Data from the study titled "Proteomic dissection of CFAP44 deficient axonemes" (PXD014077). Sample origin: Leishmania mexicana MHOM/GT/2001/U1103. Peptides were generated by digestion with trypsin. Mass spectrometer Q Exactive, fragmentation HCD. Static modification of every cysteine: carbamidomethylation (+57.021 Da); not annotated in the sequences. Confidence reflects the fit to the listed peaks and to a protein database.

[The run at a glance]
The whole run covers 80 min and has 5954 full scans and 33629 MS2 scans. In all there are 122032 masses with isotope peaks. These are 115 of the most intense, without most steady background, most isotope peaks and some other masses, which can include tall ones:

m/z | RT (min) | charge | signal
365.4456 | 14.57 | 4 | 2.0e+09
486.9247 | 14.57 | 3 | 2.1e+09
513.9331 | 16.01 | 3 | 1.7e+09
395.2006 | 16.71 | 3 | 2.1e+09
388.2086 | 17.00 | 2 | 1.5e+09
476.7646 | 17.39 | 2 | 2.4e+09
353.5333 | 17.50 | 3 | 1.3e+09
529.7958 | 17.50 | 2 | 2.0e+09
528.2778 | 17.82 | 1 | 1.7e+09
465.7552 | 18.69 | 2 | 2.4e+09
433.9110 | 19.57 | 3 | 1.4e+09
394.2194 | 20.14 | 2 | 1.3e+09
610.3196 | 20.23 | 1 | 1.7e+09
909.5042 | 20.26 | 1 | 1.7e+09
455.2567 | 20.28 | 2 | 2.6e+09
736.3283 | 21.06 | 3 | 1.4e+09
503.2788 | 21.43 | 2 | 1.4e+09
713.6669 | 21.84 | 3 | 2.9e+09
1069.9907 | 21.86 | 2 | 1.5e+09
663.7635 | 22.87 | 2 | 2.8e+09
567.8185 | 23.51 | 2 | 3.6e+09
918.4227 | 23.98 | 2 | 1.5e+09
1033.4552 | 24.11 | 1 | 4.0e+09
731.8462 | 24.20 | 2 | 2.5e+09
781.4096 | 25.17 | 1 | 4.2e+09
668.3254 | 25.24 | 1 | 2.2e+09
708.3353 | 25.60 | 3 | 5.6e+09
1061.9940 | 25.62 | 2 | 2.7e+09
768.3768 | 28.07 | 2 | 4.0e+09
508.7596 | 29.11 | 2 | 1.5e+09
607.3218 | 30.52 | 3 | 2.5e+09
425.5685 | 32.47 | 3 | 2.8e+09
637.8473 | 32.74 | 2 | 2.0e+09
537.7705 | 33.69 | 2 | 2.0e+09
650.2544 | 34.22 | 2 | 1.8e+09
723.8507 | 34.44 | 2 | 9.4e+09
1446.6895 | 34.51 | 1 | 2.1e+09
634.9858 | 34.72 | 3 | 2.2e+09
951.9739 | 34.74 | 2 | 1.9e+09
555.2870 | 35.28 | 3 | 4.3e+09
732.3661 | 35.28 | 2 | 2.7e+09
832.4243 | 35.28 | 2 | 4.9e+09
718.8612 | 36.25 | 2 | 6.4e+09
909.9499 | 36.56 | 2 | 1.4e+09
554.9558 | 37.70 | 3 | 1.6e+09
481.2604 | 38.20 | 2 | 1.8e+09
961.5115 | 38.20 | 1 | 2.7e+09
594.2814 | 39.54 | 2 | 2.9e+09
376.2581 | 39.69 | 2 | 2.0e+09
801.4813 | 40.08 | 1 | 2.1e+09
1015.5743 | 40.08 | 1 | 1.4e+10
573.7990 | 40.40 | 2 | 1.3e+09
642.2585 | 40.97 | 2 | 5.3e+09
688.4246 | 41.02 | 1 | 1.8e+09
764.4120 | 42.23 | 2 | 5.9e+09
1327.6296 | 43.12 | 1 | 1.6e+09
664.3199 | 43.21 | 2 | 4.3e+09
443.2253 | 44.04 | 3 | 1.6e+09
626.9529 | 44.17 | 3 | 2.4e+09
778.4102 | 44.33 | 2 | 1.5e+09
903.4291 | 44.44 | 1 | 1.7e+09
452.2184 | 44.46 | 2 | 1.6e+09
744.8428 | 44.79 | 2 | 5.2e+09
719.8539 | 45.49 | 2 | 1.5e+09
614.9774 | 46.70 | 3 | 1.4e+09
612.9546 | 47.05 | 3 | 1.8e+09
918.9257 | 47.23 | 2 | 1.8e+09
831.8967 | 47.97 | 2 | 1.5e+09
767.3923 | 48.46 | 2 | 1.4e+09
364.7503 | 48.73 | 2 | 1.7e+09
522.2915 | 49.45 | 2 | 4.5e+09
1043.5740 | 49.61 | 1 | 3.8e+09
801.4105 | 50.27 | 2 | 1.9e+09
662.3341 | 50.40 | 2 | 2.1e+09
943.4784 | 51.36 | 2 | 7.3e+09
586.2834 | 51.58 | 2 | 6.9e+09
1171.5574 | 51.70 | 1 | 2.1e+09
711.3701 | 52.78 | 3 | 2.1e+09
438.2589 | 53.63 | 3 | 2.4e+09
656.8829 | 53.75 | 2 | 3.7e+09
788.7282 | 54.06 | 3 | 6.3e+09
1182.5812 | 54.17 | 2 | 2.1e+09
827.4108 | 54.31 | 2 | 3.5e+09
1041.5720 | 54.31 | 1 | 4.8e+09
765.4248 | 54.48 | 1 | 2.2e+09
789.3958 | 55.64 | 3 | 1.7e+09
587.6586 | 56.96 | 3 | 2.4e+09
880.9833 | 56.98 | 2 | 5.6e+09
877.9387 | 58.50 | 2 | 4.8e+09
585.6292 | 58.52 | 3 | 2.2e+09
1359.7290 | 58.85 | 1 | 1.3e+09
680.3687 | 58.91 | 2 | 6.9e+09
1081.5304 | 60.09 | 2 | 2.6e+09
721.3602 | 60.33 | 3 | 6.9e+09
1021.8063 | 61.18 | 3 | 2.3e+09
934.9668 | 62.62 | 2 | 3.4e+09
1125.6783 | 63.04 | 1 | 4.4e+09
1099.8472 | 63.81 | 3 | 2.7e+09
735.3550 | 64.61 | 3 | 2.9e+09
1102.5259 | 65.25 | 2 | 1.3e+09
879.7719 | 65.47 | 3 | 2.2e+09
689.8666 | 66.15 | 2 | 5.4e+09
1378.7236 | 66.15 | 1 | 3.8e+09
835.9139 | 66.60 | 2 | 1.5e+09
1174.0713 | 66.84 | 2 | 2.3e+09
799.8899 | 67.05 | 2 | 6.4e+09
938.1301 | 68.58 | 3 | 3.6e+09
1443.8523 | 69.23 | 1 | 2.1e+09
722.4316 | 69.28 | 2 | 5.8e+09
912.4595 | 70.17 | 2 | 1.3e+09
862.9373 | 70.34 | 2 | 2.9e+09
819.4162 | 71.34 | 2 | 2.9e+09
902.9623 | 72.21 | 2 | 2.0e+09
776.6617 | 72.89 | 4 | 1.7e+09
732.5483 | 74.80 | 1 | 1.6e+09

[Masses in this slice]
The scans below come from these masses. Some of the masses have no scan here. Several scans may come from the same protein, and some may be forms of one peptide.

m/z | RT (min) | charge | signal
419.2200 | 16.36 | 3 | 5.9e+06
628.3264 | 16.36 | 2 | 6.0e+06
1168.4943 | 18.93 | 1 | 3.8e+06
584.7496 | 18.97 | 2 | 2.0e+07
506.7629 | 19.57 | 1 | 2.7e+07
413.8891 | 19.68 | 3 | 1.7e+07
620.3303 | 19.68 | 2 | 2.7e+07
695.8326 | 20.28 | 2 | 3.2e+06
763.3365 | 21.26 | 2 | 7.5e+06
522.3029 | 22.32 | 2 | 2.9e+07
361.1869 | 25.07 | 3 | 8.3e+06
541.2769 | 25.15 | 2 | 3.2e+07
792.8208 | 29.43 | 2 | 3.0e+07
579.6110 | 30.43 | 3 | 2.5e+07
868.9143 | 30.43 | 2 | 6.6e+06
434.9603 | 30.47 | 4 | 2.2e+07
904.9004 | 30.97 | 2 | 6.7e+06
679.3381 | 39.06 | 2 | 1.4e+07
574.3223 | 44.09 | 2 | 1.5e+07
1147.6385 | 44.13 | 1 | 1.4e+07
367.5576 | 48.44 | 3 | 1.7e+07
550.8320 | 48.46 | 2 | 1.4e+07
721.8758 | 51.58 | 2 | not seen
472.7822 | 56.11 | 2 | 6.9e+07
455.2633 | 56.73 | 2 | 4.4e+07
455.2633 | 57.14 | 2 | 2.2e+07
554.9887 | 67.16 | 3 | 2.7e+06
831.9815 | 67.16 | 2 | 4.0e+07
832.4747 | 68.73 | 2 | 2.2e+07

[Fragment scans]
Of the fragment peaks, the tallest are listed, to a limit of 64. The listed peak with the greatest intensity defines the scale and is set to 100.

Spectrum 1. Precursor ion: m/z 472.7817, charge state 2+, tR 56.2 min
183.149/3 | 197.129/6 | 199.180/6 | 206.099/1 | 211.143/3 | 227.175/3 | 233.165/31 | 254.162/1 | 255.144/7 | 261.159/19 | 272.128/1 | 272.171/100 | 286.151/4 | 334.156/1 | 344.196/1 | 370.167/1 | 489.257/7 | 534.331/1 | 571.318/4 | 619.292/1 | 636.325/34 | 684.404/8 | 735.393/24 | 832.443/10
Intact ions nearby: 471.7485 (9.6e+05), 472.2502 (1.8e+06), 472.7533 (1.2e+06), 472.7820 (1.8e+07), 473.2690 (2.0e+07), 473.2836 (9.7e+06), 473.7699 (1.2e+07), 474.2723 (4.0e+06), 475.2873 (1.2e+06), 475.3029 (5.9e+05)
Matched peaks:
* 272.171 = y2 +PR
* 571.318 = y5 +IAD
* 684.404 = y6 +L
* 261.159 = b2 +FL
* 254.162 = y2-H2O
* 255.144 = y2-NH3
* 370.167 = y3-NH3
* 233.165 = a2
* 199.180 = internal LL-CO
* 227.175 = internal LL
Interpretation: FLLIADPR
Confidence in the match: fairly high
Source protein: Putative 40S ribosomal protein S16 (LMXM_26_0880, E9AY66)
Likely also present: LPVFWQR/2 at m/z 473.27, with b2 211.143, y3 489.257, y4 636.325, y5 735.393, y6 832.443

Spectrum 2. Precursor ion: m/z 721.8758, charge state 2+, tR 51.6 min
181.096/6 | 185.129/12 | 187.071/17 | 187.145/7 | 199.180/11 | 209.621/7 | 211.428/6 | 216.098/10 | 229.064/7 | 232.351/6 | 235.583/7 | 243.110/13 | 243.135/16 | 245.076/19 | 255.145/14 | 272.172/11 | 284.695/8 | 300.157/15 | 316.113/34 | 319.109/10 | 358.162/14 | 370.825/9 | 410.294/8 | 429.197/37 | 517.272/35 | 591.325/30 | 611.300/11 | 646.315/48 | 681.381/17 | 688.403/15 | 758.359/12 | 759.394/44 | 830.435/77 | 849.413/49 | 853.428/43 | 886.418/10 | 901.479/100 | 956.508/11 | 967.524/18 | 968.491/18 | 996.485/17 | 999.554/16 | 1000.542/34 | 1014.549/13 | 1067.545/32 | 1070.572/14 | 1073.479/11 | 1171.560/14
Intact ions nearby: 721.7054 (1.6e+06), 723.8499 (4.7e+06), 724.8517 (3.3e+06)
Matched peaks:
* 272.172 = y2 +PR
* 517.272 = y5 +SSA
* 646.315 = y6 +E
* 759.394 = y7 +I
* 830.435 = y8 +A
* 901.479 = y9 +A
* 1014.549 = y10 +L
* 185.129 = b2 +IA
* 300.157 = b3 +D
* 429.197 = b4 +E
* 255.145 = y2-NH3
* 187.071 = internal AD
* 243.135 = internal EL
* 245.076 = internal DE
* 316.113 = internal ADE
* 358.162 = internal DEL
Interpretation: IADELAAIESSAPR
Confidence in the match: high
Source protein: Uncharacterized protein (LMXM_27_2130, E9AZB9)

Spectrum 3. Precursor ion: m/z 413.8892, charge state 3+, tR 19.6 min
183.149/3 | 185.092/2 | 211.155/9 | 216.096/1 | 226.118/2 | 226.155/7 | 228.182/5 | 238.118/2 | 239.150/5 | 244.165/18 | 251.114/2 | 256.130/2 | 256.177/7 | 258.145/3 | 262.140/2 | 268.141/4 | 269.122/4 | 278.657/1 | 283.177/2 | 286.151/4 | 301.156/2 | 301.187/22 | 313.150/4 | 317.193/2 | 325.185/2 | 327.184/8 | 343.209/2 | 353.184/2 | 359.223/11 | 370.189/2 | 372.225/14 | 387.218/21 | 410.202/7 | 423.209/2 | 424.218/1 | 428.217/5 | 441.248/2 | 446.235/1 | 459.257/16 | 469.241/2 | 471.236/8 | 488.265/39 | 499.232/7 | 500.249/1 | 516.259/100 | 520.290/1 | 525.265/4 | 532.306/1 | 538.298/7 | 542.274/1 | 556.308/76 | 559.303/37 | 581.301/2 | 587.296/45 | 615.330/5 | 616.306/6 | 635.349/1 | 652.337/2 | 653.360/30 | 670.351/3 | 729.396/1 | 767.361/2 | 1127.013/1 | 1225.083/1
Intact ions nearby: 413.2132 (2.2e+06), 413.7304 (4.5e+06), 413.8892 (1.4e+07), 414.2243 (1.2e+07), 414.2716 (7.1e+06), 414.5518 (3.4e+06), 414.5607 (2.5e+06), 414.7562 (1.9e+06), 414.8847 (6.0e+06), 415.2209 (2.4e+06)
Matched peaks:
* 244.165 = y2 +PK
* 301.187 = y3 +G
* 372.225 = y4 +A
* 459.257 = y5 +S
* 556.308 = y6 +P
* 278.657 = y6 2+
* 653.360 = y7 +P
* 327.184 = y7 2+
* 542.274 = y11 2+
* 256.177 = b2 +RV
* 387.218 = b3 +M
* 516.259 = b4 +E
* 587.296 = b5 +A
* 226.155 = y2-H2O
* 283.177 = y3-H2O
* 441.248 = y5-H2O
* 538.298 = y6-H2O
* 635.349 = y7-H2O
* 239.150 = b2-NH3
* 370.189 = b3-NH3
* 499.232 = b4-NH3
* 228.182 = a2
* 359.223 = a3
* 488.265 = a4
* 559.303 = a5
* 185.092 = internal PS
* 216.096 = internal SAG
* 226.118 = internal AGP
* 238.118 = internal PSA-H2O
* 256.130 = internal PSA
* 313.150 = internal PSAG
* 353.184 = internal APPS
* 410.202 = internal PPSAG
Interpretation: RVMEAPPSAGPK
Confidence in the match: high
Source protein: Heat shock 70 kDa protein (LMXM_26_1240, E9AYA3)

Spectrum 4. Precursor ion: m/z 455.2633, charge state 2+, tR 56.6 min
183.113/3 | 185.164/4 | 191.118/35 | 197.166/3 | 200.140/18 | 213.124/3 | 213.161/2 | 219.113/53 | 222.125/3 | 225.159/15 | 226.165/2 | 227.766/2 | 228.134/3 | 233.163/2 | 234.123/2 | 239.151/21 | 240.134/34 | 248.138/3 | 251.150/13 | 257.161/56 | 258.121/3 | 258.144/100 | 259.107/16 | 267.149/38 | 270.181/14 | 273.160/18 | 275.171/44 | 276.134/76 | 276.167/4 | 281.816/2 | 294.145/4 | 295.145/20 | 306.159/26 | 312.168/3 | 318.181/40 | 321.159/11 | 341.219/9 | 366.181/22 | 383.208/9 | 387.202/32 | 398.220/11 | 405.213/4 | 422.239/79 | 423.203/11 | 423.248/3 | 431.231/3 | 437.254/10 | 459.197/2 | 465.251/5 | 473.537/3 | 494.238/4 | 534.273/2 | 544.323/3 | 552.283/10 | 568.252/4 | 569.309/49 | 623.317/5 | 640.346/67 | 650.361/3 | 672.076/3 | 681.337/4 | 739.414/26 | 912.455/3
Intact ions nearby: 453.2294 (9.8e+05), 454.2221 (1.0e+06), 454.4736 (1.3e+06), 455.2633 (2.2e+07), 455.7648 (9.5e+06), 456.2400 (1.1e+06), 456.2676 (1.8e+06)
Matched peaks:
* 275.171 = y2 +QK
* 422.239 = y3 +F
* 569.309 = y4 +F
* 640.346 = y5 +A
* 739.414 = y6 +V
* 270.181 = b3 +GLV
* 341.219 = b4 +A
* 257.161 = y2-H2O
* 258.144 = y2-NH3
* 405.213 = y3-NH3
* 552.283 = y4-NH3
* 623.317 = y5-NH3
* 318.181 = internal VAF
* 366.181 = internal AFF
* 423.203 = internal FFQ
* 465.251 = internal VAFF
* 494.238 = internal AFFQ
Interpretation: GLVAFFQK
Confidence in the match: high
Source protein: Putative 40S ribosomal protein S16 (LMXM_26_0880, E9AY66)

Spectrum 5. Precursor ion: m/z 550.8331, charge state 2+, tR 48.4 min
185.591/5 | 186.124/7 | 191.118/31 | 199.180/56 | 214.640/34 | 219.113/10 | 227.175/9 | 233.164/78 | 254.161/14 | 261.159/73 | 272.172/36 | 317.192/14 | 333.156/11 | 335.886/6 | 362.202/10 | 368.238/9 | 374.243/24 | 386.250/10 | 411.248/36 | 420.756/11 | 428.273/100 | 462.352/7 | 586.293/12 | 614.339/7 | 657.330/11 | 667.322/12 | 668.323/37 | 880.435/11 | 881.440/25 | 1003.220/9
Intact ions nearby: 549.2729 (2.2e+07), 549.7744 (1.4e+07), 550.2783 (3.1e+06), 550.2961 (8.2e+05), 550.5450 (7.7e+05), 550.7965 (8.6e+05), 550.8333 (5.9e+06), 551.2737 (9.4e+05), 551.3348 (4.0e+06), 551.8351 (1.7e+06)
Matched peaks:
* 428.273 = y3 +PRR
* 614.339 = y5 +AD
* 420.756 = y7 2+ +LI
* 261.159 = b2 +FL
* 374.243 = b3 +L
* 411.248 = y3-NH3
* 233.164 = a2
* 199.180 = internal LL-CO
* 227.175 = internal LL
* 254.161 = internal PR
Interpretation: FLLIADPRR
Confidence in the match: fairly high
Source protein: Putative 40S ribosomal protein S16 (LMXM_26_0880, E9AY66)

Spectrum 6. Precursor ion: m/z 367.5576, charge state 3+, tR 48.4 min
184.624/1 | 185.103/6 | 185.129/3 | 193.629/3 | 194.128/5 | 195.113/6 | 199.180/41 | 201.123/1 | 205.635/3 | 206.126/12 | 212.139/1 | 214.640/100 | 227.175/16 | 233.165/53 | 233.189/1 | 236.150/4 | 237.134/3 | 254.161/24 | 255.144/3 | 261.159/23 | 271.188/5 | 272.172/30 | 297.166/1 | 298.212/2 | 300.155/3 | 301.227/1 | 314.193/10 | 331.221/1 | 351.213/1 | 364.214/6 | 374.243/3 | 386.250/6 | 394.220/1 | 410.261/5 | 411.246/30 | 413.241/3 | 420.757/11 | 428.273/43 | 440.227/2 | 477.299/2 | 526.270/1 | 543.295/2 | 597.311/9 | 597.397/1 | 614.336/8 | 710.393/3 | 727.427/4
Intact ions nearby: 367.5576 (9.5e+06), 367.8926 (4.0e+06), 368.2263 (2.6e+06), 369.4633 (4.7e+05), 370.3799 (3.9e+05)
Same neutral mass as scan 5, in a different charge state and at about the same time. Recurring here: scan 5's b2, b3, y3, y5 and y7 2+.
Matched peaks:
* 331.221 = y2 +RR
* 428.273 = y3 +P
* 214.640 = y3 2+
* 543.295 = y4 +D
* 614.336 = y5 +A
* 727.427 = y6 +I
* 364.214 = y6 2+
* 420.757 = y7 2+ +L
* 477.299 = y8 2+ +L
* 261.159 = b2 +FL
* 374.243 = b3 +L
* 314.193 = y2-NH3
* 410.261 = y3-H2O
* 411.246 = y3-NH3
* 206.126 = y3-NH3 2+
* 526.270 = y4-NH3
* 597.311 = y5-NH3
* 710.393 = y6-NH3
* 233.165 = a2
* 185.129 = internal IA
* 199.180 = internal LL-CO
* 227.175 = internal LL
* 254.161 = internal PR
* 298.212 = internal LIA
* 300.155 = internal IAD
* 413.241 = internal LIAD
* 440.227 = internal ADPR
Interpretation: FLLIADPRR
Confidence in the match: high
Source protein: Putative 40S ribosomal protein S16 (LMXM_26_0880, E9AY66)

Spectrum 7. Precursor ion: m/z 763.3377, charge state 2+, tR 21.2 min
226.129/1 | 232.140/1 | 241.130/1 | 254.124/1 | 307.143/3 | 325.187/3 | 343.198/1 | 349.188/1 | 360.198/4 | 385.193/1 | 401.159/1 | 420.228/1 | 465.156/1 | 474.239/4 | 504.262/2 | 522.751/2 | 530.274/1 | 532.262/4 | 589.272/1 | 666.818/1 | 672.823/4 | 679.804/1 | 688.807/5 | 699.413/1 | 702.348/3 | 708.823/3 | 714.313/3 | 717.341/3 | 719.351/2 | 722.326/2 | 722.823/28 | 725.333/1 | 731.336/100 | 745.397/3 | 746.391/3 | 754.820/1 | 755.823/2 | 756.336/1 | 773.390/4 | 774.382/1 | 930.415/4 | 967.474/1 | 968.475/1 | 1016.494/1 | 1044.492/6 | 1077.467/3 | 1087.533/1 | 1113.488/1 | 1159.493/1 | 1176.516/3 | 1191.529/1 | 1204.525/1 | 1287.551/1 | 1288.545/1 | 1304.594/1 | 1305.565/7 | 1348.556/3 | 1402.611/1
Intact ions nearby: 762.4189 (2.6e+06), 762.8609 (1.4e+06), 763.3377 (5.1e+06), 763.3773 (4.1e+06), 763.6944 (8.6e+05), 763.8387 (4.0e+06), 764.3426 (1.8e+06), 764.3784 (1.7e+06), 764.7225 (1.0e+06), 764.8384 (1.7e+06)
Matched peaks: none made
Interpretation: not identified
Several fragments fit a peptide of similar m/z: GSIDNAGHALGGDGQR/2 at m/z 762.86, with y3 360.198, y6 589.272, y7 702.348, y8 773.390, y10 967.474

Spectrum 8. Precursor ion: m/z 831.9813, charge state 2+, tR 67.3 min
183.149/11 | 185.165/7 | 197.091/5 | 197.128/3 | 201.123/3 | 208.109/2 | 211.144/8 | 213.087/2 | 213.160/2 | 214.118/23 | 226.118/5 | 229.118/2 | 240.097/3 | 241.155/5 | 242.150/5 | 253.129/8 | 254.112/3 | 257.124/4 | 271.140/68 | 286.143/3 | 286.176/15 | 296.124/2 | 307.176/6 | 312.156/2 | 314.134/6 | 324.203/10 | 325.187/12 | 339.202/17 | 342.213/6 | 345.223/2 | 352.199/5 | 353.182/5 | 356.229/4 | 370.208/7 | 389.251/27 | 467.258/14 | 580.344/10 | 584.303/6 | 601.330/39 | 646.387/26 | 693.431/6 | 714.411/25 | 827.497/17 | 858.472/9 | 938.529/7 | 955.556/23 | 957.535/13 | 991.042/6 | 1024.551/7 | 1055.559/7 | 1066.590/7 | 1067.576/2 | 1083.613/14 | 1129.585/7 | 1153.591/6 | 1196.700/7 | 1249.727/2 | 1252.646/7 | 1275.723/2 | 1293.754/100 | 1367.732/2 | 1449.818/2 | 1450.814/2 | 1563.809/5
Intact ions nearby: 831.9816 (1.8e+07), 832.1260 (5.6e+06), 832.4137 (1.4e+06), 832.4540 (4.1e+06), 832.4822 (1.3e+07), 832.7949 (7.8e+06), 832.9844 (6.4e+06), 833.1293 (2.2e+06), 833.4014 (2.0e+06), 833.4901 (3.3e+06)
Matched peaks:
* 389.251 = y3 +TLR
* 601.330 = y5 +PD
* 714.411 = y6 +L
* 827.497 = y7 +I
* 955.556 = y8 +Q
* 1083.613 = y9 +Q
* 1196.700 = y10 +L
* 1293.754 = y11 +P
* 214.118 = b2 +VN
* 271.140 = b3 +G
* 370.208 = b4 +V
* 467.258 = b5 +P
* 580.344 = b6 +L
* 584.303 = y5-NH3
* 938.529 = y8-NH3
* 1066.590 = y9-NH3
* 197.091 = b2-NH3
* 253.129 = b3-H2O
* 254.112 = b3-NH3
* 352.199 = b4-H2O
* 353.182 = b4-NH3
* 342.213 = a4
* 183.149 = internal PL-CO
* 197.128 = internal VP
* 211.144 = internal PL
* 213.087 = internal PD
* 242.150 = internal LQ
* 257.124 = internal QQ
* 296.124 = internal PDT-H2O
* 314.134 = internal PDT
* 339.202 = internal PLQ
* 693.431 = internal PLQQIL
Interpretation: VNGVPLQQILPDTLR
Confidence in the match: high
Source protein: Putative 40S ribosomal protein S16 (LMXM_26_0880, E9AY66)

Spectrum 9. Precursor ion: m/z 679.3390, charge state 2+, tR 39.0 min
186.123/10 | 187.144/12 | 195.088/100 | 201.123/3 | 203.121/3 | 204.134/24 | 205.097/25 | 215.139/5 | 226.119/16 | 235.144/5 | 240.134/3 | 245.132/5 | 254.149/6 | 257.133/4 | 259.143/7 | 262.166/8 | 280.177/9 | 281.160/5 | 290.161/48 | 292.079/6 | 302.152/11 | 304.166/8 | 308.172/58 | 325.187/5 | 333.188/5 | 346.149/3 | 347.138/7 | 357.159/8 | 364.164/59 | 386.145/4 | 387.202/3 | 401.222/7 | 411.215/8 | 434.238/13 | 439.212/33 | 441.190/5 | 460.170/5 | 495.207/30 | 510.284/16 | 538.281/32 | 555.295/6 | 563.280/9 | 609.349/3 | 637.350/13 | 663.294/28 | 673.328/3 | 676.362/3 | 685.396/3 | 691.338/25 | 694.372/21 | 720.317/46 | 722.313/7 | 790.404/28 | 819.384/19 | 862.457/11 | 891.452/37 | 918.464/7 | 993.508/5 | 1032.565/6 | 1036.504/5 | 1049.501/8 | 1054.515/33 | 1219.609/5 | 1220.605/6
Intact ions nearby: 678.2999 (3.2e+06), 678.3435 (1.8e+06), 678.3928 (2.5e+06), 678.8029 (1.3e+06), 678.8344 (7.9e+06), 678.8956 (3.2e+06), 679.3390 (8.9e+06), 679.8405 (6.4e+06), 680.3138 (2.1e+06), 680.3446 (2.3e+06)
Matched peaks:
* 333.188 = y3 +GTR
* 434.238 = y4 +T
* 563.280 = y5 +E
* 691.338 = y6 +Q
* 790.404 = y7 +V
* 891.452 = y8 +T
* 1054.515 = y9 +Y
* 205.097 = b2 +GF
* 304.166 = b3 +V
* 259.143 = y2-NH3
* 673.328 = y6-H2O
* 1036.504 = y9-H2O
Interpretation: GFVYTVQETGTR
Confidence in the match: high
Source protein: MATH domain-containing protein (LMXM_26_2420, E9AYM3)
Likely also present: HGIMVVGPAMCGK/2 at m/z 678.83, with b2 195.088, y2 204.134, b3 308.172, y3 364.164, b4 439.212, y4 495.207, b5 538.281, b6 637.350, y6 663.294, b7 694.372, y7 720.317, y8 819.384, b9 862.457, b10 993.508, y10 1049.501

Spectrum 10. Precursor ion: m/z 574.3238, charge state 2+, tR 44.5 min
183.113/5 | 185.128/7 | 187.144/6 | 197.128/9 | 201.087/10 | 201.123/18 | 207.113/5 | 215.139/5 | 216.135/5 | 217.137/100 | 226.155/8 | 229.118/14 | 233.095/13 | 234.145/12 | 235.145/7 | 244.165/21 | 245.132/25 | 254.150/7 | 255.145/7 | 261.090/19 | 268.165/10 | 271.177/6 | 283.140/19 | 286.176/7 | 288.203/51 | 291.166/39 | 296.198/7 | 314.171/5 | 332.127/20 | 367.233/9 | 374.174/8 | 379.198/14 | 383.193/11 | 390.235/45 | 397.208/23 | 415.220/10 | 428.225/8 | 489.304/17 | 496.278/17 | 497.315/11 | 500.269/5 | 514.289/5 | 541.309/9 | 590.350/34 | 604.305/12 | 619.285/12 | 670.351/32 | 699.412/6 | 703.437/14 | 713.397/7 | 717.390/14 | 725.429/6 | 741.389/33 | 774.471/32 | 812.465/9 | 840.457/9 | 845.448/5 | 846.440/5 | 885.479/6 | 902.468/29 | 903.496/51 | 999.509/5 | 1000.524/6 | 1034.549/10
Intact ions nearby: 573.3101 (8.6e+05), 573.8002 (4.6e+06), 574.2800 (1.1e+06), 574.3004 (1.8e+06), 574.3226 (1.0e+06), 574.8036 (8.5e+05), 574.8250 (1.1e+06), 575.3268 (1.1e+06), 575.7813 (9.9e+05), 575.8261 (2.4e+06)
Matched peaks:
* 234.145 = y2 +SK
* 291.166 = y3 +G
* 390.235 = y4 +V
* 489.304 = y5 +V
* 590.350 = y6 +T
* 703.437 = y7 +I
* 774.471 = y8 +A
* 1034.549 = y10 +ME
* 245.132 = b2 +IM
* 374.174 = b3 +E
* 216.135 = y2-H2O
* 217.137 = a2
* 268.165 = internal AIT-H2O
* 286.176 = internal AIT
* 314.171 = internal EAI
* 332.127 = internal MEA
* 415.220 = internal EAIT
Interpretation: IMEAITVVGSK
Confidence in the match: high
Source protein: Putative 40S ribosomal protein S16 (LMXM_26_0880, E9AY66)
Likely also present: FPGQLNSDLR/2 at m/z 573.80, with y2 288.203, y5 604.305, y6 717.390, y7 845.448, y8 902.468

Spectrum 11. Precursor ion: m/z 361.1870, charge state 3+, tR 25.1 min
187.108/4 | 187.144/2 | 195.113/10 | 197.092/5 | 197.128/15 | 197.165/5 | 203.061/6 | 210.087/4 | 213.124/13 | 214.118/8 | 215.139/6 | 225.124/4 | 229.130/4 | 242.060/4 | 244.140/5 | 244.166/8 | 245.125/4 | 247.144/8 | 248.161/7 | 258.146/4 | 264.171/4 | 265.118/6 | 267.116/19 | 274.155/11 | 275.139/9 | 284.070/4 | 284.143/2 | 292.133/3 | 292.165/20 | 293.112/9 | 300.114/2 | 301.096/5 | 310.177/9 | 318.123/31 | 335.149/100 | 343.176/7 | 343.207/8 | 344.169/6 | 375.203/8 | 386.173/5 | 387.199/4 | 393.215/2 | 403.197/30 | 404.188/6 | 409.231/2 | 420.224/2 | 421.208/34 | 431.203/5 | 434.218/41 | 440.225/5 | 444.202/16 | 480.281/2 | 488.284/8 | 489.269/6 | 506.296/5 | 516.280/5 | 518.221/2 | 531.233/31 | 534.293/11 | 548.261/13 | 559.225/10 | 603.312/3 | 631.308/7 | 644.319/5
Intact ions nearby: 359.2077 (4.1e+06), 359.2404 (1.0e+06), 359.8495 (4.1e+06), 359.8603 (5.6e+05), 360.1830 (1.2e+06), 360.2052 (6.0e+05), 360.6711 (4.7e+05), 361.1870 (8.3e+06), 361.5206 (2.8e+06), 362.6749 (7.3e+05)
Matched peaks:
* 335.149 = y2 +CR
* 434.218 = y3 +V
* 548.261 = y4 +N
* 292.165 = b2 +KY
* 421.208 = b3 +E
* 534.293 = b4 +L
* 318.123 = y2-NH3
* 531.233 = y4-NH3
* 644.319 = y5-NH3
* 274.155 = b2-H2O
* 275.139 = b2-NH3
* 403.197 = b3-H2O
* 516.280 = b4-H2O
* 631.308 = b5-NH3
* 264.171 = a2
* 393.215 = a3
* 506.296 = a4
* 214.118 = internal NV
* 265.118 = internal YE-CO
* 293.112 = internal YE
Interpretation: KYELNVCR
Confidence in the match: high
Source protein: Putative ribosomal protein S29 (LMXM_28_2205, E9B042)

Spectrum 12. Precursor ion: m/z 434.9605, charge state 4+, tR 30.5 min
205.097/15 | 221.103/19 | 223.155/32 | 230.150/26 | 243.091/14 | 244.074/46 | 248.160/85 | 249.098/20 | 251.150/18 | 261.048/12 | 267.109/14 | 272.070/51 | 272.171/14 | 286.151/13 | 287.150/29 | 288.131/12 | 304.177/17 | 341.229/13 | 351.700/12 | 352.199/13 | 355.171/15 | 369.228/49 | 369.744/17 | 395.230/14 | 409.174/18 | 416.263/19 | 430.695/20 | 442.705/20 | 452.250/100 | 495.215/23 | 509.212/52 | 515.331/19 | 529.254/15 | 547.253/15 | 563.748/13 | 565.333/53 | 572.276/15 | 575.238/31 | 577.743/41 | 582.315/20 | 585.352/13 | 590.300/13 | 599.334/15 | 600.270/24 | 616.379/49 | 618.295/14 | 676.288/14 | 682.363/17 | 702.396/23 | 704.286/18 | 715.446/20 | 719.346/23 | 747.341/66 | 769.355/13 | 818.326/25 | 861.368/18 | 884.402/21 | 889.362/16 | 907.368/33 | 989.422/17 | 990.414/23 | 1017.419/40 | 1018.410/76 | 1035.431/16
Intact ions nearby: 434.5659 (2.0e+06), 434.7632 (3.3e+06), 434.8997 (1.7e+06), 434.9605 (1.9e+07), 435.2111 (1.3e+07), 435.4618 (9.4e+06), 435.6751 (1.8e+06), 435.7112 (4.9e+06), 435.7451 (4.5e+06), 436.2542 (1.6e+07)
Matched peaks:
* 248.160 = y2 +TK
* 395.230 = y3 +F
* 452.250 = y4 +G
* 565.333 = y5 +I
* 702.396 = y6 +H
* 351.700 = y6 2+
* 1035.431 = b8
* 230.150 = y2-H2O
* 272.070 = b2-NH3
* 575.238 = b4-NH3
* 704.286 = b5-NH3
* 818.326 = b6-NH3
* 409.174 = b6-H2O 2+
* 889.362 = b7-NH3
* 1017.419 = b8-H2O
* 1018.410 = b8-NH3
* 509.212 = b8-H2O 2+
* 577.743 = b9-H2O 2+
* 205.097 = internal GF
* 223.155 = internal HI-CO
* 249.098 = internal EH-H2O
* 251.150 = internal HI
* 267.109 = internal EH
* 286.151 = internal RE
* 304.177 = internal FR
Interpretation: QCFRENAEHIGFTK
Confidence in the match: fairly high
Source protein: Putative ribosomal protein S29 (LMXM_28_2205, E9B042)

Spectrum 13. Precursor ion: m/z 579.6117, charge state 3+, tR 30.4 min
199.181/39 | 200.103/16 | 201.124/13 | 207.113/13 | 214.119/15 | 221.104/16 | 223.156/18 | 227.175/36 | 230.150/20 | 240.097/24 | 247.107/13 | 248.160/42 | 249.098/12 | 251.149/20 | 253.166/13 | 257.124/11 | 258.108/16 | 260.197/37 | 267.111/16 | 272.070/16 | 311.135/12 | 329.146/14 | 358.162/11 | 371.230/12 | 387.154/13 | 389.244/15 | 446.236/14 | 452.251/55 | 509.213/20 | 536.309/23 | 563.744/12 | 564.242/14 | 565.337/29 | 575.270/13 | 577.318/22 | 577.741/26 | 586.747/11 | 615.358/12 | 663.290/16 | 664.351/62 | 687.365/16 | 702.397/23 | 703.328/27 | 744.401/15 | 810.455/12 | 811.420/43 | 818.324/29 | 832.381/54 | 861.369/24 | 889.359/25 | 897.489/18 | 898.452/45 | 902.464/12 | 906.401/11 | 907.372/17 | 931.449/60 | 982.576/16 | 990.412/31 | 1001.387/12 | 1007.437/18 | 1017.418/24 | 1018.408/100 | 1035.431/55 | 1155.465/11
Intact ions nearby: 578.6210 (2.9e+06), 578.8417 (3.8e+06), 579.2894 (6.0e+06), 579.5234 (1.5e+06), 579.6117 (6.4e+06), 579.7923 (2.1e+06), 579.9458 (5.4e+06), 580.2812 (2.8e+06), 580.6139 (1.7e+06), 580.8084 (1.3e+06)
Same neutral mass as scan 12, at another charge and at about the same time. Recurring here: that scan's b8, y2, y4, y5 and y6.
Matched peaks:
* 248.160 = y2 +TK
* 452.251 = y4 +GF
* 565.337 = y5 +I
* 702.397 = y6 +H
* 902.464 = y8 +AE
* 906.401 = b7
* 1035.431 = b8 +E
* 586.747 = b9 2+ +H
* 230.150 = y2-H2O
* 272.070 = b2-NH3
* 818.324 = b6-NH3
* 889.359 = b7-NH3
* 1017.418 = b8-H2O
* 1018.408 = b8-NH3
* 509.213 = b8-H2O 2+
* 1155.465 = b9-NH3
* 577.741 = b9-H2O 2+
* 663.290 = b11-NH3 2+
* 1007.437 = a8
Interpretation: QCFRENAEHIGFTK
Confidence in the match: fairly high
Source protein: Putative ribosomal protein S29 (LMXM_28_2205, E9B042)
Likely also present: TGTSFSSTELK/2 at m/z 579.29, with y2 260.197, y5 577.318, y6 664.351, y7 811.420, y8 898.452

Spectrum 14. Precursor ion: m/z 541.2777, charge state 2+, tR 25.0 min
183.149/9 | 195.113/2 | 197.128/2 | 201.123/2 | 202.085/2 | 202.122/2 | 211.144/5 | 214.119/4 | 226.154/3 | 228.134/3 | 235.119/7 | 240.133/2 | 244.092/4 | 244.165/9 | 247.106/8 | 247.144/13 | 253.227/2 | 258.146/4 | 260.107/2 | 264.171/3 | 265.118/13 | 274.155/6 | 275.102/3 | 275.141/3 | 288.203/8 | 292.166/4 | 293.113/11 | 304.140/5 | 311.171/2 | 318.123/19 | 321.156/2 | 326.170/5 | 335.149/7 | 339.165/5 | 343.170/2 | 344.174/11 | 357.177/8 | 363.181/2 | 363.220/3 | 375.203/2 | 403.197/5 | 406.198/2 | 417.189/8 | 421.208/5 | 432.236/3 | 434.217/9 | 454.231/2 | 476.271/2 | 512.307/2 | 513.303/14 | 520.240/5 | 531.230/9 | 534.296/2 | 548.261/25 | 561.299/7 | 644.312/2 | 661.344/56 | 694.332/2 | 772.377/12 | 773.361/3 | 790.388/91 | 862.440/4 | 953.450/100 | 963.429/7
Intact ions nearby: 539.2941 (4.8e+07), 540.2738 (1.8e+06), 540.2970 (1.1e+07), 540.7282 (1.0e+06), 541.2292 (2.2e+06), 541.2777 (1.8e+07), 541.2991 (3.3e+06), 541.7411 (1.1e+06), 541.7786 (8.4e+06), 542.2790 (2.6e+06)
The same neutral mass as scan 11, in a different charge state and at about the same time. The peaks in common include scan 11's b2, b3, b4, y2, y3 and y4.
Matched peaks:
* 335.149 = y2 +CR
* 434.217 = y3 +V
* 548.261 = y4 +N
* 661.344 = y5 +L
* 790.388 = y6 +E
* 953.450 = y7 +Y
* 292.166 = b2 +KY
* 421.208 = b3 +E
* 534.296 = b4 +L
* 318.123 = y2-NH3
* 417.189 = y3-NH3
* 531.230 = y4-NH3
* 644.312 = y5-NH3
* 772.377 = y6-H2O
* 773.361 = y6-NH3
* 274.155 = b2-H2O
* 275.141 = b2-NH3
* 403.197 = b3-H2O
* 264.171 = a2
* 214.119 = internal NV
* 228.134 = internal LN
* 260.107 = internal VC
* 265.118 = internal YE-CO
* 275.102 = internal YE-H2O
* 293.113 = internal YE
* 339.165 = internal ELN-H2O
* 357.177 = internal ELN
* 406.198 = internal YEL
* 520.240 = internal YELN
Interpretation: KYELNVCR
Confidence in the match: high
Source protein: Putative ribosomal protein S29 (LMXM_28_2205, E9B042)

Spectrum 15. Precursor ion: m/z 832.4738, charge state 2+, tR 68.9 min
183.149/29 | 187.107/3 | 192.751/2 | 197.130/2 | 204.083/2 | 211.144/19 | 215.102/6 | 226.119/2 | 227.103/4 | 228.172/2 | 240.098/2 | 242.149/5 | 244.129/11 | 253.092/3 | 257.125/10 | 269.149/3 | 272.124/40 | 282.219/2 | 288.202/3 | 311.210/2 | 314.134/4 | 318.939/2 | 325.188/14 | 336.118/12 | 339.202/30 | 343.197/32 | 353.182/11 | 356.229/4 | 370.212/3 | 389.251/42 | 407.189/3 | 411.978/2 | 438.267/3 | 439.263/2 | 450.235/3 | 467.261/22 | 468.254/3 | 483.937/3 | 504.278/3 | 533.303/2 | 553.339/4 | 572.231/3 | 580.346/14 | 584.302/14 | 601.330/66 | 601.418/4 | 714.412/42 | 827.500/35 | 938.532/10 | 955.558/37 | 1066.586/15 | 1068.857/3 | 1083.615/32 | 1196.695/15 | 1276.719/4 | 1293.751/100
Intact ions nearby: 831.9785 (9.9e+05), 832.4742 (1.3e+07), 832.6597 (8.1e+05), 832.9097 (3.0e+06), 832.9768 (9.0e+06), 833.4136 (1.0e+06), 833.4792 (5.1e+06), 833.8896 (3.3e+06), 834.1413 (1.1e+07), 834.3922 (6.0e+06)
Relative to scan 8, this peptide measures about 0.98 Da heavier. Recurring here: scan 8's y3, y5, y6, y7, y8, y9, y10 and y11. Shifted by that mass: scan 8's b2 to 215.102, b3 to 272.124.
Matched peaks:
* 288.202 = y2 +LR
* 389.251 = y3 +T
* 504.278 = y4 +D
* 601.330 = y5 +P
* 714.412 = y6 +L
* 827.500 = y7 +I
* 955.558 = y8 +Q
* 1083.615 = y9 +Q
* 1196.695 = y10 +L
* 1293.751 = y11 +P
* 215.102 = b2 +VN(deam)
* 272.124 = b3 +G
* 584.302 = y5-NH3
* 938.532 = y8-NH3
* 1066.586 = y9-NH3
* 533.303 = y9-H2O 2+
* 1276.719 = y11-NH3
* 353.182 = b4-H2O
* 450.235 = b5-H2O
* 187.107 = a2
* 244.129 = a3
* 183.149 = internal PL-CO
* 197.130 = internal VP
* 211.144 = internal PL
* 242.149 = internal LQ
* 257.125 = internal QQ
* 314.134 = internal PDT
* 339.202 = internal PLQ
* 438.267 = internal VPLQ
* 467.261 = internal PLQQ
* 580.346 = internal PLQQI
Interpretation: VN(deam)GVPLQQILPDTLR
Confidence in the match: high
Source protein: Putative 40S ribosomal protein S16 (LMXM_26_0880, E9AY66)

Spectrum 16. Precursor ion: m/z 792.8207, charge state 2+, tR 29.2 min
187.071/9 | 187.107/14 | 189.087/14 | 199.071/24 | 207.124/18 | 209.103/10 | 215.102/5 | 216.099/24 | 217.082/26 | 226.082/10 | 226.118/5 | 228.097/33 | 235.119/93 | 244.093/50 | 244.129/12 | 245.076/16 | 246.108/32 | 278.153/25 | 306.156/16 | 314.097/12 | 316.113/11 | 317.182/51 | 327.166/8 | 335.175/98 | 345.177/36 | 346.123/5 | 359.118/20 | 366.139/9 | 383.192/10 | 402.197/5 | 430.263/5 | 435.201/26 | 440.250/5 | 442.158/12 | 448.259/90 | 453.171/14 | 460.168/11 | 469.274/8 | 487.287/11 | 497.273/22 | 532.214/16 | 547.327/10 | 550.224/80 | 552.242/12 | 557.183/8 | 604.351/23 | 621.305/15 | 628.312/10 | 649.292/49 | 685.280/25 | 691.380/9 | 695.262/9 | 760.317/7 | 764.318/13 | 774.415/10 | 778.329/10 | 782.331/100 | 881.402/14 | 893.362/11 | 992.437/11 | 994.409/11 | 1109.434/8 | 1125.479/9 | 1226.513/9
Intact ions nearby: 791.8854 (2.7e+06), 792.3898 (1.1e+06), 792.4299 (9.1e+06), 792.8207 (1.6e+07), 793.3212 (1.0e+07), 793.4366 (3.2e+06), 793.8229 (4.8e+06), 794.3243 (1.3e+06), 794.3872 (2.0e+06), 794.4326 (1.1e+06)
Matched peaks:
* 685.280 = y6
* 782.331 = y7 +P
* 881.402 = y8 +V
* 1125.479 = y10 +DE
* 1226.513 = y11 +T
* 244.093 = b3 +DGA
* 359.118 = b4 +D
* 460.168 = b5 +T
* 215.102 = y2-H2O
* 764.318 = y7-H2O
* 992.437 = y9-H2O
* 226.082 = b3-H2O
* 442.158 = b5-H2O
* 557.183 = b6-H2O
* 216.099 = a3
* 306.156 = internal PHA
* 316.113 = internal AED
* 346.123 = internal TDE
* 435.201 = internal PHAE
* 453.171 = internal HAED
* 550.224 = internal PHAED
* 649.292 = internal PHAEDV
Interpretation: DGADTDEVPHAEDVD
Confidence in the match: fairly high
Source protein: Heat shock 70 kDa protein (LMXM_26_1240, E9AYA3)

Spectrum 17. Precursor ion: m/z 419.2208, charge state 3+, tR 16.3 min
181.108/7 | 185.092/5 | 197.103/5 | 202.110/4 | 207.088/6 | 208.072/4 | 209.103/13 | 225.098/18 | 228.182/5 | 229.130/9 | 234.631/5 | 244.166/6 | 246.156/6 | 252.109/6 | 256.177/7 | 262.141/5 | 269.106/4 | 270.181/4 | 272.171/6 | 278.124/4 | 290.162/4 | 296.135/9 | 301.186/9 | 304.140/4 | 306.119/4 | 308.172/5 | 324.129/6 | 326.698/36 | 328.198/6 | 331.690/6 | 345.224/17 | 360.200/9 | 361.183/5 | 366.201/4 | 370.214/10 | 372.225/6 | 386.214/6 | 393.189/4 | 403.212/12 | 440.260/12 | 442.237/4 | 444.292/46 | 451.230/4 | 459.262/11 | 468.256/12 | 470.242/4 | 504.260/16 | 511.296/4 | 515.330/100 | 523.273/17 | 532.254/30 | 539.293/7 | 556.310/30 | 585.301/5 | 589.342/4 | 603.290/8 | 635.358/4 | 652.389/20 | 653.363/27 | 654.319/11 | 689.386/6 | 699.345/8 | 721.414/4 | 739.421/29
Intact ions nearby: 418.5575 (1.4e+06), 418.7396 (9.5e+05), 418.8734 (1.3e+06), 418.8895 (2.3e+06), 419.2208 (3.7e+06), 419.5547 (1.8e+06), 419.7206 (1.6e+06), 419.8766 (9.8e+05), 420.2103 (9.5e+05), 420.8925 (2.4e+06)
Against scan 3, the neutral mass is about 15.99 Da heavier. Shared peaks include scan 3's b2, y2, y3, y4, y5, y6 and y7. Moved by the same mass: that scan's b3 to 403.212, b4 to 532.254, b5 to 603.290.
Matched peaks:
* 244.166 = y2 +PK
* 301.186 = y3 +G
* 372.225 = y4 +A
* 459.262 = y5 +S
* 556.310 = y6 +P
* 653.363 = y7 +P
* 256.177 = b2 +RV
* 403.212 = b3 +M(ox)
* 202.110 = b3 2+
* 532.254 = b4 +E
* 603.290 = b5 +A
* 635.358 = y7-H2O
* 468.256 = b4-CH4SO
* 539.293 = b5-CH4SO
* 228.182 = a2
* 504.260 = a4
Interpretation: RVM(ox)EAPPSAGPK
Confidence in the match: high
Source protein: Heat shock 70 kDa protein (LMXM_26_1240, E9AYA3)

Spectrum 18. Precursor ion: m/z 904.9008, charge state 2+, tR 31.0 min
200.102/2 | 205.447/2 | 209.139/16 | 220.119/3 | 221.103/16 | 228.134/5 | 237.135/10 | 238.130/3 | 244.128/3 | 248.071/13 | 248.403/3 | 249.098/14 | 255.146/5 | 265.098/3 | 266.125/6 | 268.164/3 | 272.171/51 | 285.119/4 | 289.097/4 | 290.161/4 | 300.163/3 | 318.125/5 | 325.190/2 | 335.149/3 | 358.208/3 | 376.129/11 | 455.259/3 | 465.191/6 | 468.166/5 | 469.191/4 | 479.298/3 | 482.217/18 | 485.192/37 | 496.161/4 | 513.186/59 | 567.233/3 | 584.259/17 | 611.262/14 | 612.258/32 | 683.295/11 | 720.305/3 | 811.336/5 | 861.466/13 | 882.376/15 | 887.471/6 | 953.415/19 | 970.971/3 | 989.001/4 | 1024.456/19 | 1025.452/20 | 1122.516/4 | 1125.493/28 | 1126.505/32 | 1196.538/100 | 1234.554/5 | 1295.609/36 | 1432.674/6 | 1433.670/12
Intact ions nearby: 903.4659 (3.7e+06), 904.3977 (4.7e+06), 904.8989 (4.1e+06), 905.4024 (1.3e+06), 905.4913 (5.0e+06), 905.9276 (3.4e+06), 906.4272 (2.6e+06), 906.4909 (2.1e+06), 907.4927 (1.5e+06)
Matched peaks: none made
Interpretation: unknown

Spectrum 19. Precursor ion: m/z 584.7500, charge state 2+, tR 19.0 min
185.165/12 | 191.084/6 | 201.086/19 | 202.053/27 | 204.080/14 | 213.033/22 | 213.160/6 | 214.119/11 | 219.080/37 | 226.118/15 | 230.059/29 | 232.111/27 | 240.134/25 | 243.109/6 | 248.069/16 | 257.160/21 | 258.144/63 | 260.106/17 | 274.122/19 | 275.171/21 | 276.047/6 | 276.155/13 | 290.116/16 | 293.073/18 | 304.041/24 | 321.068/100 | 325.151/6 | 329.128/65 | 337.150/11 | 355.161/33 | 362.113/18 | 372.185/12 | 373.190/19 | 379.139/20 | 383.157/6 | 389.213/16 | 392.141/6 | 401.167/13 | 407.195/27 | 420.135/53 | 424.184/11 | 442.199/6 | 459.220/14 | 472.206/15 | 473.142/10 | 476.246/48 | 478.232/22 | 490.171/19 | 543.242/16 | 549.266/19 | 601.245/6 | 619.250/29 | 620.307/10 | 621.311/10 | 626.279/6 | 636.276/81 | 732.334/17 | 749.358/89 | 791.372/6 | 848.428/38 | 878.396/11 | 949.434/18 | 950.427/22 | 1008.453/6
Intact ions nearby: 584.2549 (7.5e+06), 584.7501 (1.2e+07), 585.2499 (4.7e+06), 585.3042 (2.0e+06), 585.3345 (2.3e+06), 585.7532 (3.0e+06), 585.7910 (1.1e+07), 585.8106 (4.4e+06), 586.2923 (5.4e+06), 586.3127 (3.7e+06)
Matched peaks:
* 275.171 = y2 +QK
* 389.213 = y3 +N
* 476.246 = y4 +S
* 636.276 = y5 +C
* 749.358 = y6 +I
* 848.428 = y7 +V
* 1008.453 = y8 +C
* 321.068 = b2 +CC
* 420.135 = b3 +V
* 257.160 = y2-H2O
* 258.144 = y2-NH3
* 372.185 = y3-NH3
* 459.220 = y4-NH3
* 619.250 = y5-NH3
* 732.334 = y6-NH3
* 293.073 = a2
* 392.141 = a3
* 185.165 = internal VI-CO
* 213.160 = internal VI
* 230.059 = internal CS-H2O
* 232.111 = internal CV-CO
* 243.109 = internal NQ
* 248.069 = internal CS
* 260.106 = internal CV
* 274.122 = internal IC
* 362.113 = internal CSN
* 373.190 = internal CVI
* 490.171 = internal CSNQ
Interpretation: CCVICSNQK
Confidence in the match: high
Source protein: Putative ribosomal protein S29 (LMXM_28_2205, E9B042)

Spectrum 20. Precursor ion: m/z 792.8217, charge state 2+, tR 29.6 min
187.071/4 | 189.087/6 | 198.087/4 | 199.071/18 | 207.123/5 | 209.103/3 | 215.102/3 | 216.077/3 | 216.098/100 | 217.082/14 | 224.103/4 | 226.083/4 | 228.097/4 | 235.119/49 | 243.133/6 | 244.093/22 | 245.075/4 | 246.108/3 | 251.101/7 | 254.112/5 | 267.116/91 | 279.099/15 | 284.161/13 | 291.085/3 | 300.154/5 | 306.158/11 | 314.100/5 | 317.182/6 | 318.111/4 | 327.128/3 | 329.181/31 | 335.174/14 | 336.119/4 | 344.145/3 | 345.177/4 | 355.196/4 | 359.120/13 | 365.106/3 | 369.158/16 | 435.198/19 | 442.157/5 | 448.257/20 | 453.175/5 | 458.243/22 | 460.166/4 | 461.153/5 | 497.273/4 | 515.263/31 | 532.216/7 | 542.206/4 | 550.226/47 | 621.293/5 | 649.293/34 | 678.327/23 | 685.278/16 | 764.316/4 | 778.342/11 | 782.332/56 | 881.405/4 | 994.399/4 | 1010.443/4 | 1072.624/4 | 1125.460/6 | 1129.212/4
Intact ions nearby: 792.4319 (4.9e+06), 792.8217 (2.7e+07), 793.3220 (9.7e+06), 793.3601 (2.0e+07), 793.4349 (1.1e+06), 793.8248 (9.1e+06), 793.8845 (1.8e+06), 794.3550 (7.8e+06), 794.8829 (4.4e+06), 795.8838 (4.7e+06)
The same precursor as scan 16 and at about the same time. The peaks in common include that scan's b3, b4, b5, y6, y7, y8 and y10.
Matched peaks:
* 685.278 = y6
* 782.332 = y7 +P
* 881.405 = y8 +V
* 1010.443 = y9 +E
* 1125.460 = y10 +D
* 244.093 = b3 +DGA
* 359.120 = b4 +D
* 460.166 = b5 +T
* 215.102 = y2-H2O
* 764.316 = y7-H2O
* 226.083 = b3-H2O
* 442.157 = b5-H2O
* 216.098 = a3
* 306.158 = internal PHA
* 344.145 = internal DEV
* 435.198 = internal PHAE
* 453.175 = internal HAED
* 461.153 = internal DTDE
* 550.226 = internal PHAED
* 649.293 = internal PHAEDV
Interpretation: DGADTDEVPHAEDVD
Confidence in the match: high
Source protein: Heat shock 70 kDa protein (LMXM_26_1240, E9AYA3)

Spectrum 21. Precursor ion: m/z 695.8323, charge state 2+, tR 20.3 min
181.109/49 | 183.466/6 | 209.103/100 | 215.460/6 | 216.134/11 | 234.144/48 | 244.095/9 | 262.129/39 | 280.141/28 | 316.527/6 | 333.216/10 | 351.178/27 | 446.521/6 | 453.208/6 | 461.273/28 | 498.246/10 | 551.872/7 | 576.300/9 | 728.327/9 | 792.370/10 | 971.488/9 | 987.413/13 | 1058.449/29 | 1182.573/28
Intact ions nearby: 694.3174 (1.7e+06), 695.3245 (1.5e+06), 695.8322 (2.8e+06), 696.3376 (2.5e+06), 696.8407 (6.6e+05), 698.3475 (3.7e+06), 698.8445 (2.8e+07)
Matched peaks:
* 234.144 = y2 +SK
* 333.216 = y3 +V
* 461.273 = y5 +GA
* 576.300 = y6 +D
* 792.370 = y8 +ES
* 1182.573 = y12
* 209.103 = b2 +HA
* 280.141 = b3 +A
* 351.178 = b4 +A
* 498.246 = b5 +F
* 728.327 = b7 +TE
* 987.413 = b10 +SDG
* 1058.449 = b11 +A
* 216.134 = y2-H2O
* 262.129 = b3-H2O
* 181.109 = a2
* 244.095 = internal DGA
Interpretation: HAAAFTESDGAVSK
Confidence in the match: high
Source protein: Uncharacterized protein (LMXM_27_2130, E9AZB9)

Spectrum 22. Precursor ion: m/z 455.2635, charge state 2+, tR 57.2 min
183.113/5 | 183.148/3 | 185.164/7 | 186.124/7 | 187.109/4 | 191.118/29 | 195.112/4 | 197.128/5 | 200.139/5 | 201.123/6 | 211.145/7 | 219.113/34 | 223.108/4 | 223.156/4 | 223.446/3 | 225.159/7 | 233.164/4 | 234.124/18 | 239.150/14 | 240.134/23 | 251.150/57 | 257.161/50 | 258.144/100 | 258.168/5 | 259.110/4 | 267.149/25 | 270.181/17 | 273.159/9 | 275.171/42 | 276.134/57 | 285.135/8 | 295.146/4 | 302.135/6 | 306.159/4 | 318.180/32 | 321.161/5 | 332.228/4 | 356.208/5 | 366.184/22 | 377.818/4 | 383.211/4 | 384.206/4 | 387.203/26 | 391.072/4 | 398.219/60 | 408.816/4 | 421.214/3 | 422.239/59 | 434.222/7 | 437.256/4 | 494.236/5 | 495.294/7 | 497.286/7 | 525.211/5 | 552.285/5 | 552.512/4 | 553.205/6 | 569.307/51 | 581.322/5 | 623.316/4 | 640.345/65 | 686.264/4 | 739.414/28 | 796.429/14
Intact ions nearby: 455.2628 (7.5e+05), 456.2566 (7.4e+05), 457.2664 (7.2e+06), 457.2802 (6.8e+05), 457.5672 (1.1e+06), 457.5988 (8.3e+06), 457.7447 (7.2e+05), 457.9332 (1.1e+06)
The same precursor as scan 4. Shared peaks include that scan's b3, y2, y3, y4, y5 and y6.
Matched peaks:
* 275.171 = y2 +QK
* 422.239 = y3 +F
* 569.307 = y4 +F
* 640.345 = y5 +A
* 739.414 = y6 +V
* 270.181 = b3 +GLV
* 257.161 = y2-H2O
* 258.144 = y2-NH3
* 552.285 = y4-NH3
* 623.316 = y5-NH3
* 318.180 = internal VAF
* 494.236 = internal AFFQ
Interpretation: GLVAFFQK
Confidence in the match: high
Source protein: Putative 40S ribosomal protein S16 (LMXM_26_0880, E9AY66)

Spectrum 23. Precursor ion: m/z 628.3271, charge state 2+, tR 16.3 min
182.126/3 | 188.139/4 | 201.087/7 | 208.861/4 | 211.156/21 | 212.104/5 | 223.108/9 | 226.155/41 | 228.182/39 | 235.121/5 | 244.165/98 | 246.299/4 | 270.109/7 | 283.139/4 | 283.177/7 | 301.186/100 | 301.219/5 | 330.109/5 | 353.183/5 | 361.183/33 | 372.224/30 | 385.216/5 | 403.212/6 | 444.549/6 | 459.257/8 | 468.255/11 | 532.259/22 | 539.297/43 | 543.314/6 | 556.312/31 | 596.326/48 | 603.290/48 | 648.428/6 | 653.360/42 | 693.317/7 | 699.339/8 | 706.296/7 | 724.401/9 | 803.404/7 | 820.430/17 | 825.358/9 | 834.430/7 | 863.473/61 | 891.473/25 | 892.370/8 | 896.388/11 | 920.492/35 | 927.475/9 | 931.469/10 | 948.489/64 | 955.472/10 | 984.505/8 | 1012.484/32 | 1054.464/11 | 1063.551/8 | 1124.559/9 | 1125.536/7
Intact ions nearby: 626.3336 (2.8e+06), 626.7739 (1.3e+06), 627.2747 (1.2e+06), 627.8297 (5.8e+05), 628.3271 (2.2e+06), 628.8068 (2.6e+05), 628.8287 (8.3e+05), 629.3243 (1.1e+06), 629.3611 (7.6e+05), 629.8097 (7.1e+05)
The same neutral mass as scan 17, in a different charge state and at about the same time. The peaks in common include scan 17's b4, b5, y2, y3, y4, y5, y6 and y7.
Matched peaks:
* 244.165 = y2 +PK
* 301.186 = y3 +G
* 372.224 = y4 +A
* 459.257 = y5 +S
* 556.312 = y6 +P
* 653.360 = y7 +P
* 724.401 = y8 +A
* 403.212 = b3 +RVM(ox)
* 532.259 = b4 +E
* 603.290 = b5 +A
* 955.472 = b9
* 1012.484 = b10 +G
* 226.155 = y2-H2O
* 283.177 = y3-H2O
* 468.255 = b4-CH4SO
* 539.297 = b5-CH4SO
* 820.430 = b8-CH4SO
* 891.473 = b9-CH4SO
* 948.489 = b10-CH4SO
* 228.182 = a2
* 927.475 = a9
* 596.326 = precursor-CH4SO 2+
* 201.087 = internal EA
* 353.183 = internal APPS
Interpretation: RVM(ox)EAPPSAGPK
Confidence in the match: high
Source protein: Heat shock 70 kDa protein (LMXM_26_1240, E9AYA3)

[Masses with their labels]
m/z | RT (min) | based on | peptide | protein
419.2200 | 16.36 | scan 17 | RVM(ox)EAPPSAGPK | Heat shock 70 kDa protein (E9AYA3)
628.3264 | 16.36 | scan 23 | RVM(ox)EAPPSAGPK | Heat shock 70 kDa protein (E9AYA3)
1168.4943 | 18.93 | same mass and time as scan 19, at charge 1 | CCVICSNQK | Putative ribosomal protein S29 (E9B042)
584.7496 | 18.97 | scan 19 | CCVICSNQK | Putative ribosomal protein S29 (E9B042)
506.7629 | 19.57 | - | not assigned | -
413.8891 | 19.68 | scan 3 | RVMEAPPSAGPK | Heat shock 70 kDa protein (E9AYA3)
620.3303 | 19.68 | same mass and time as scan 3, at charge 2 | RVMEAPPSAGPK | Heat shock 70 kDa protein (E9AYA3)
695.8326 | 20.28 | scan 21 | HAAAFTESDGAVSK | Uncharacterized protein (E9AZB9)
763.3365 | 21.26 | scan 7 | not assigned | -
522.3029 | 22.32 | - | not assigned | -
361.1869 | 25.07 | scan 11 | KYELNVCR | Putative ribosomal protein S29 (E9B042)
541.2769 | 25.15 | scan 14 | KYELNVCR | Putative ribosomal protein S29 (E9B042)
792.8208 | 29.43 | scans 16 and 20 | DGADTDEVPHAEDVD | Heat shock 70 kDa protein (E9AYA3)
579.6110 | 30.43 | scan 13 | QCFRENAEHIGFTK | Putative ribosomal protein S29 (E9B042)
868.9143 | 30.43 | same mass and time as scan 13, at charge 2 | QCFRENAEHIGFTK | Putative ribosomal protein S29 (E9B042)
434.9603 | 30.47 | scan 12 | QCFRENAEHIGFTK | Putative ribosomal protein S29 (E9B042)
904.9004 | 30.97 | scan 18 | not assigned | -
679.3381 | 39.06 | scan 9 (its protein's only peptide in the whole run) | GFVYTVQETGTR | MATH domain-containing protein (E9AYM3) (rests on one peptide)
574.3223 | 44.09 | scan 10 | IMEAITVVGSK | Putative 40S ribosomal protein S16 (E9AY66)
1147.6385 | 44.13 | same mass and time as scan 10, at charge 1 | IMEAITVVGSK | Putative 40S ribosomal protein S16 (E9AY66)
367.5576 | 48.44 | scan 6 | FLLIADPRR | Putative 40S ribosomal protein S16 (E9AY66)
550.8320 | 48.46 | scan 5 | FLLIADPRR | Putative 40S ribosomal protein S16 (E9AY66)
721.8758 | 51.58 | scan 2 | IADELAAIESSAPR | Uncharacterized protein (E9AZB9)
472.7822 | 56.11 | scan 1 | FLLIADPR | Putative 40S ribosomal protein S16 (E9AY66)
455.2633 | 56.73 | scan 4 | GLVAFFQK | Putative 40S ribosomal protein S16 (E9AY66)
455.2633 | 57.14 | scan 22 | GLVAFFQK | Putative 40S ribosomal protein S16 (E9AY66)
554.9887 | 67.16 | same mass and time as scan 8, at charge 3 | VNGVPLQQILPDTLR | Putative 40S ribosomal protein S16 (E9AY66)
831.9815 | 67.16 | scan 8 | VNGVPLQQILPDTLR | Putative 40S ribosomal protein S16 (E9AY66)
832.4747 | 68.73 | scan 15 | VN(deam)GVPLQQILPDTLR | Putative 40S ribosomal protein S16 (E9AY66)

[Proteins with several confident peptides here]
- Scans 1, 4, 5, 6, 8, 10, 15 and 22: 5 peptides of Putative 40S ribosomal protein S16 (LMXM_26_0880, E9AY66). These scans cover residues 37-51, 54-64, 94-101 and 121-129 of its 149 residues.
- Scans 2 and 21: 2 peptides of Uncharacterized protein (LMXM_27_2130, E9AZB9). These scans cover residues 953-966 and 1536-1549 of its 1693 residues.
- Scans 3, 16, 17, 20 and 23: 2 peptides of Heat shock 70 kDa protein (LMXM_26_1240, E9AYA3). These scans cover residues 615-641 of its 641 residues.
- Scans 11, 12, 13, 14 and 19: 3 peptides of Putative ribosomal protein S29 (LMXM_28_2205, E9B042). These scans cover residues 21-29 and 34-55 of its 57 residues.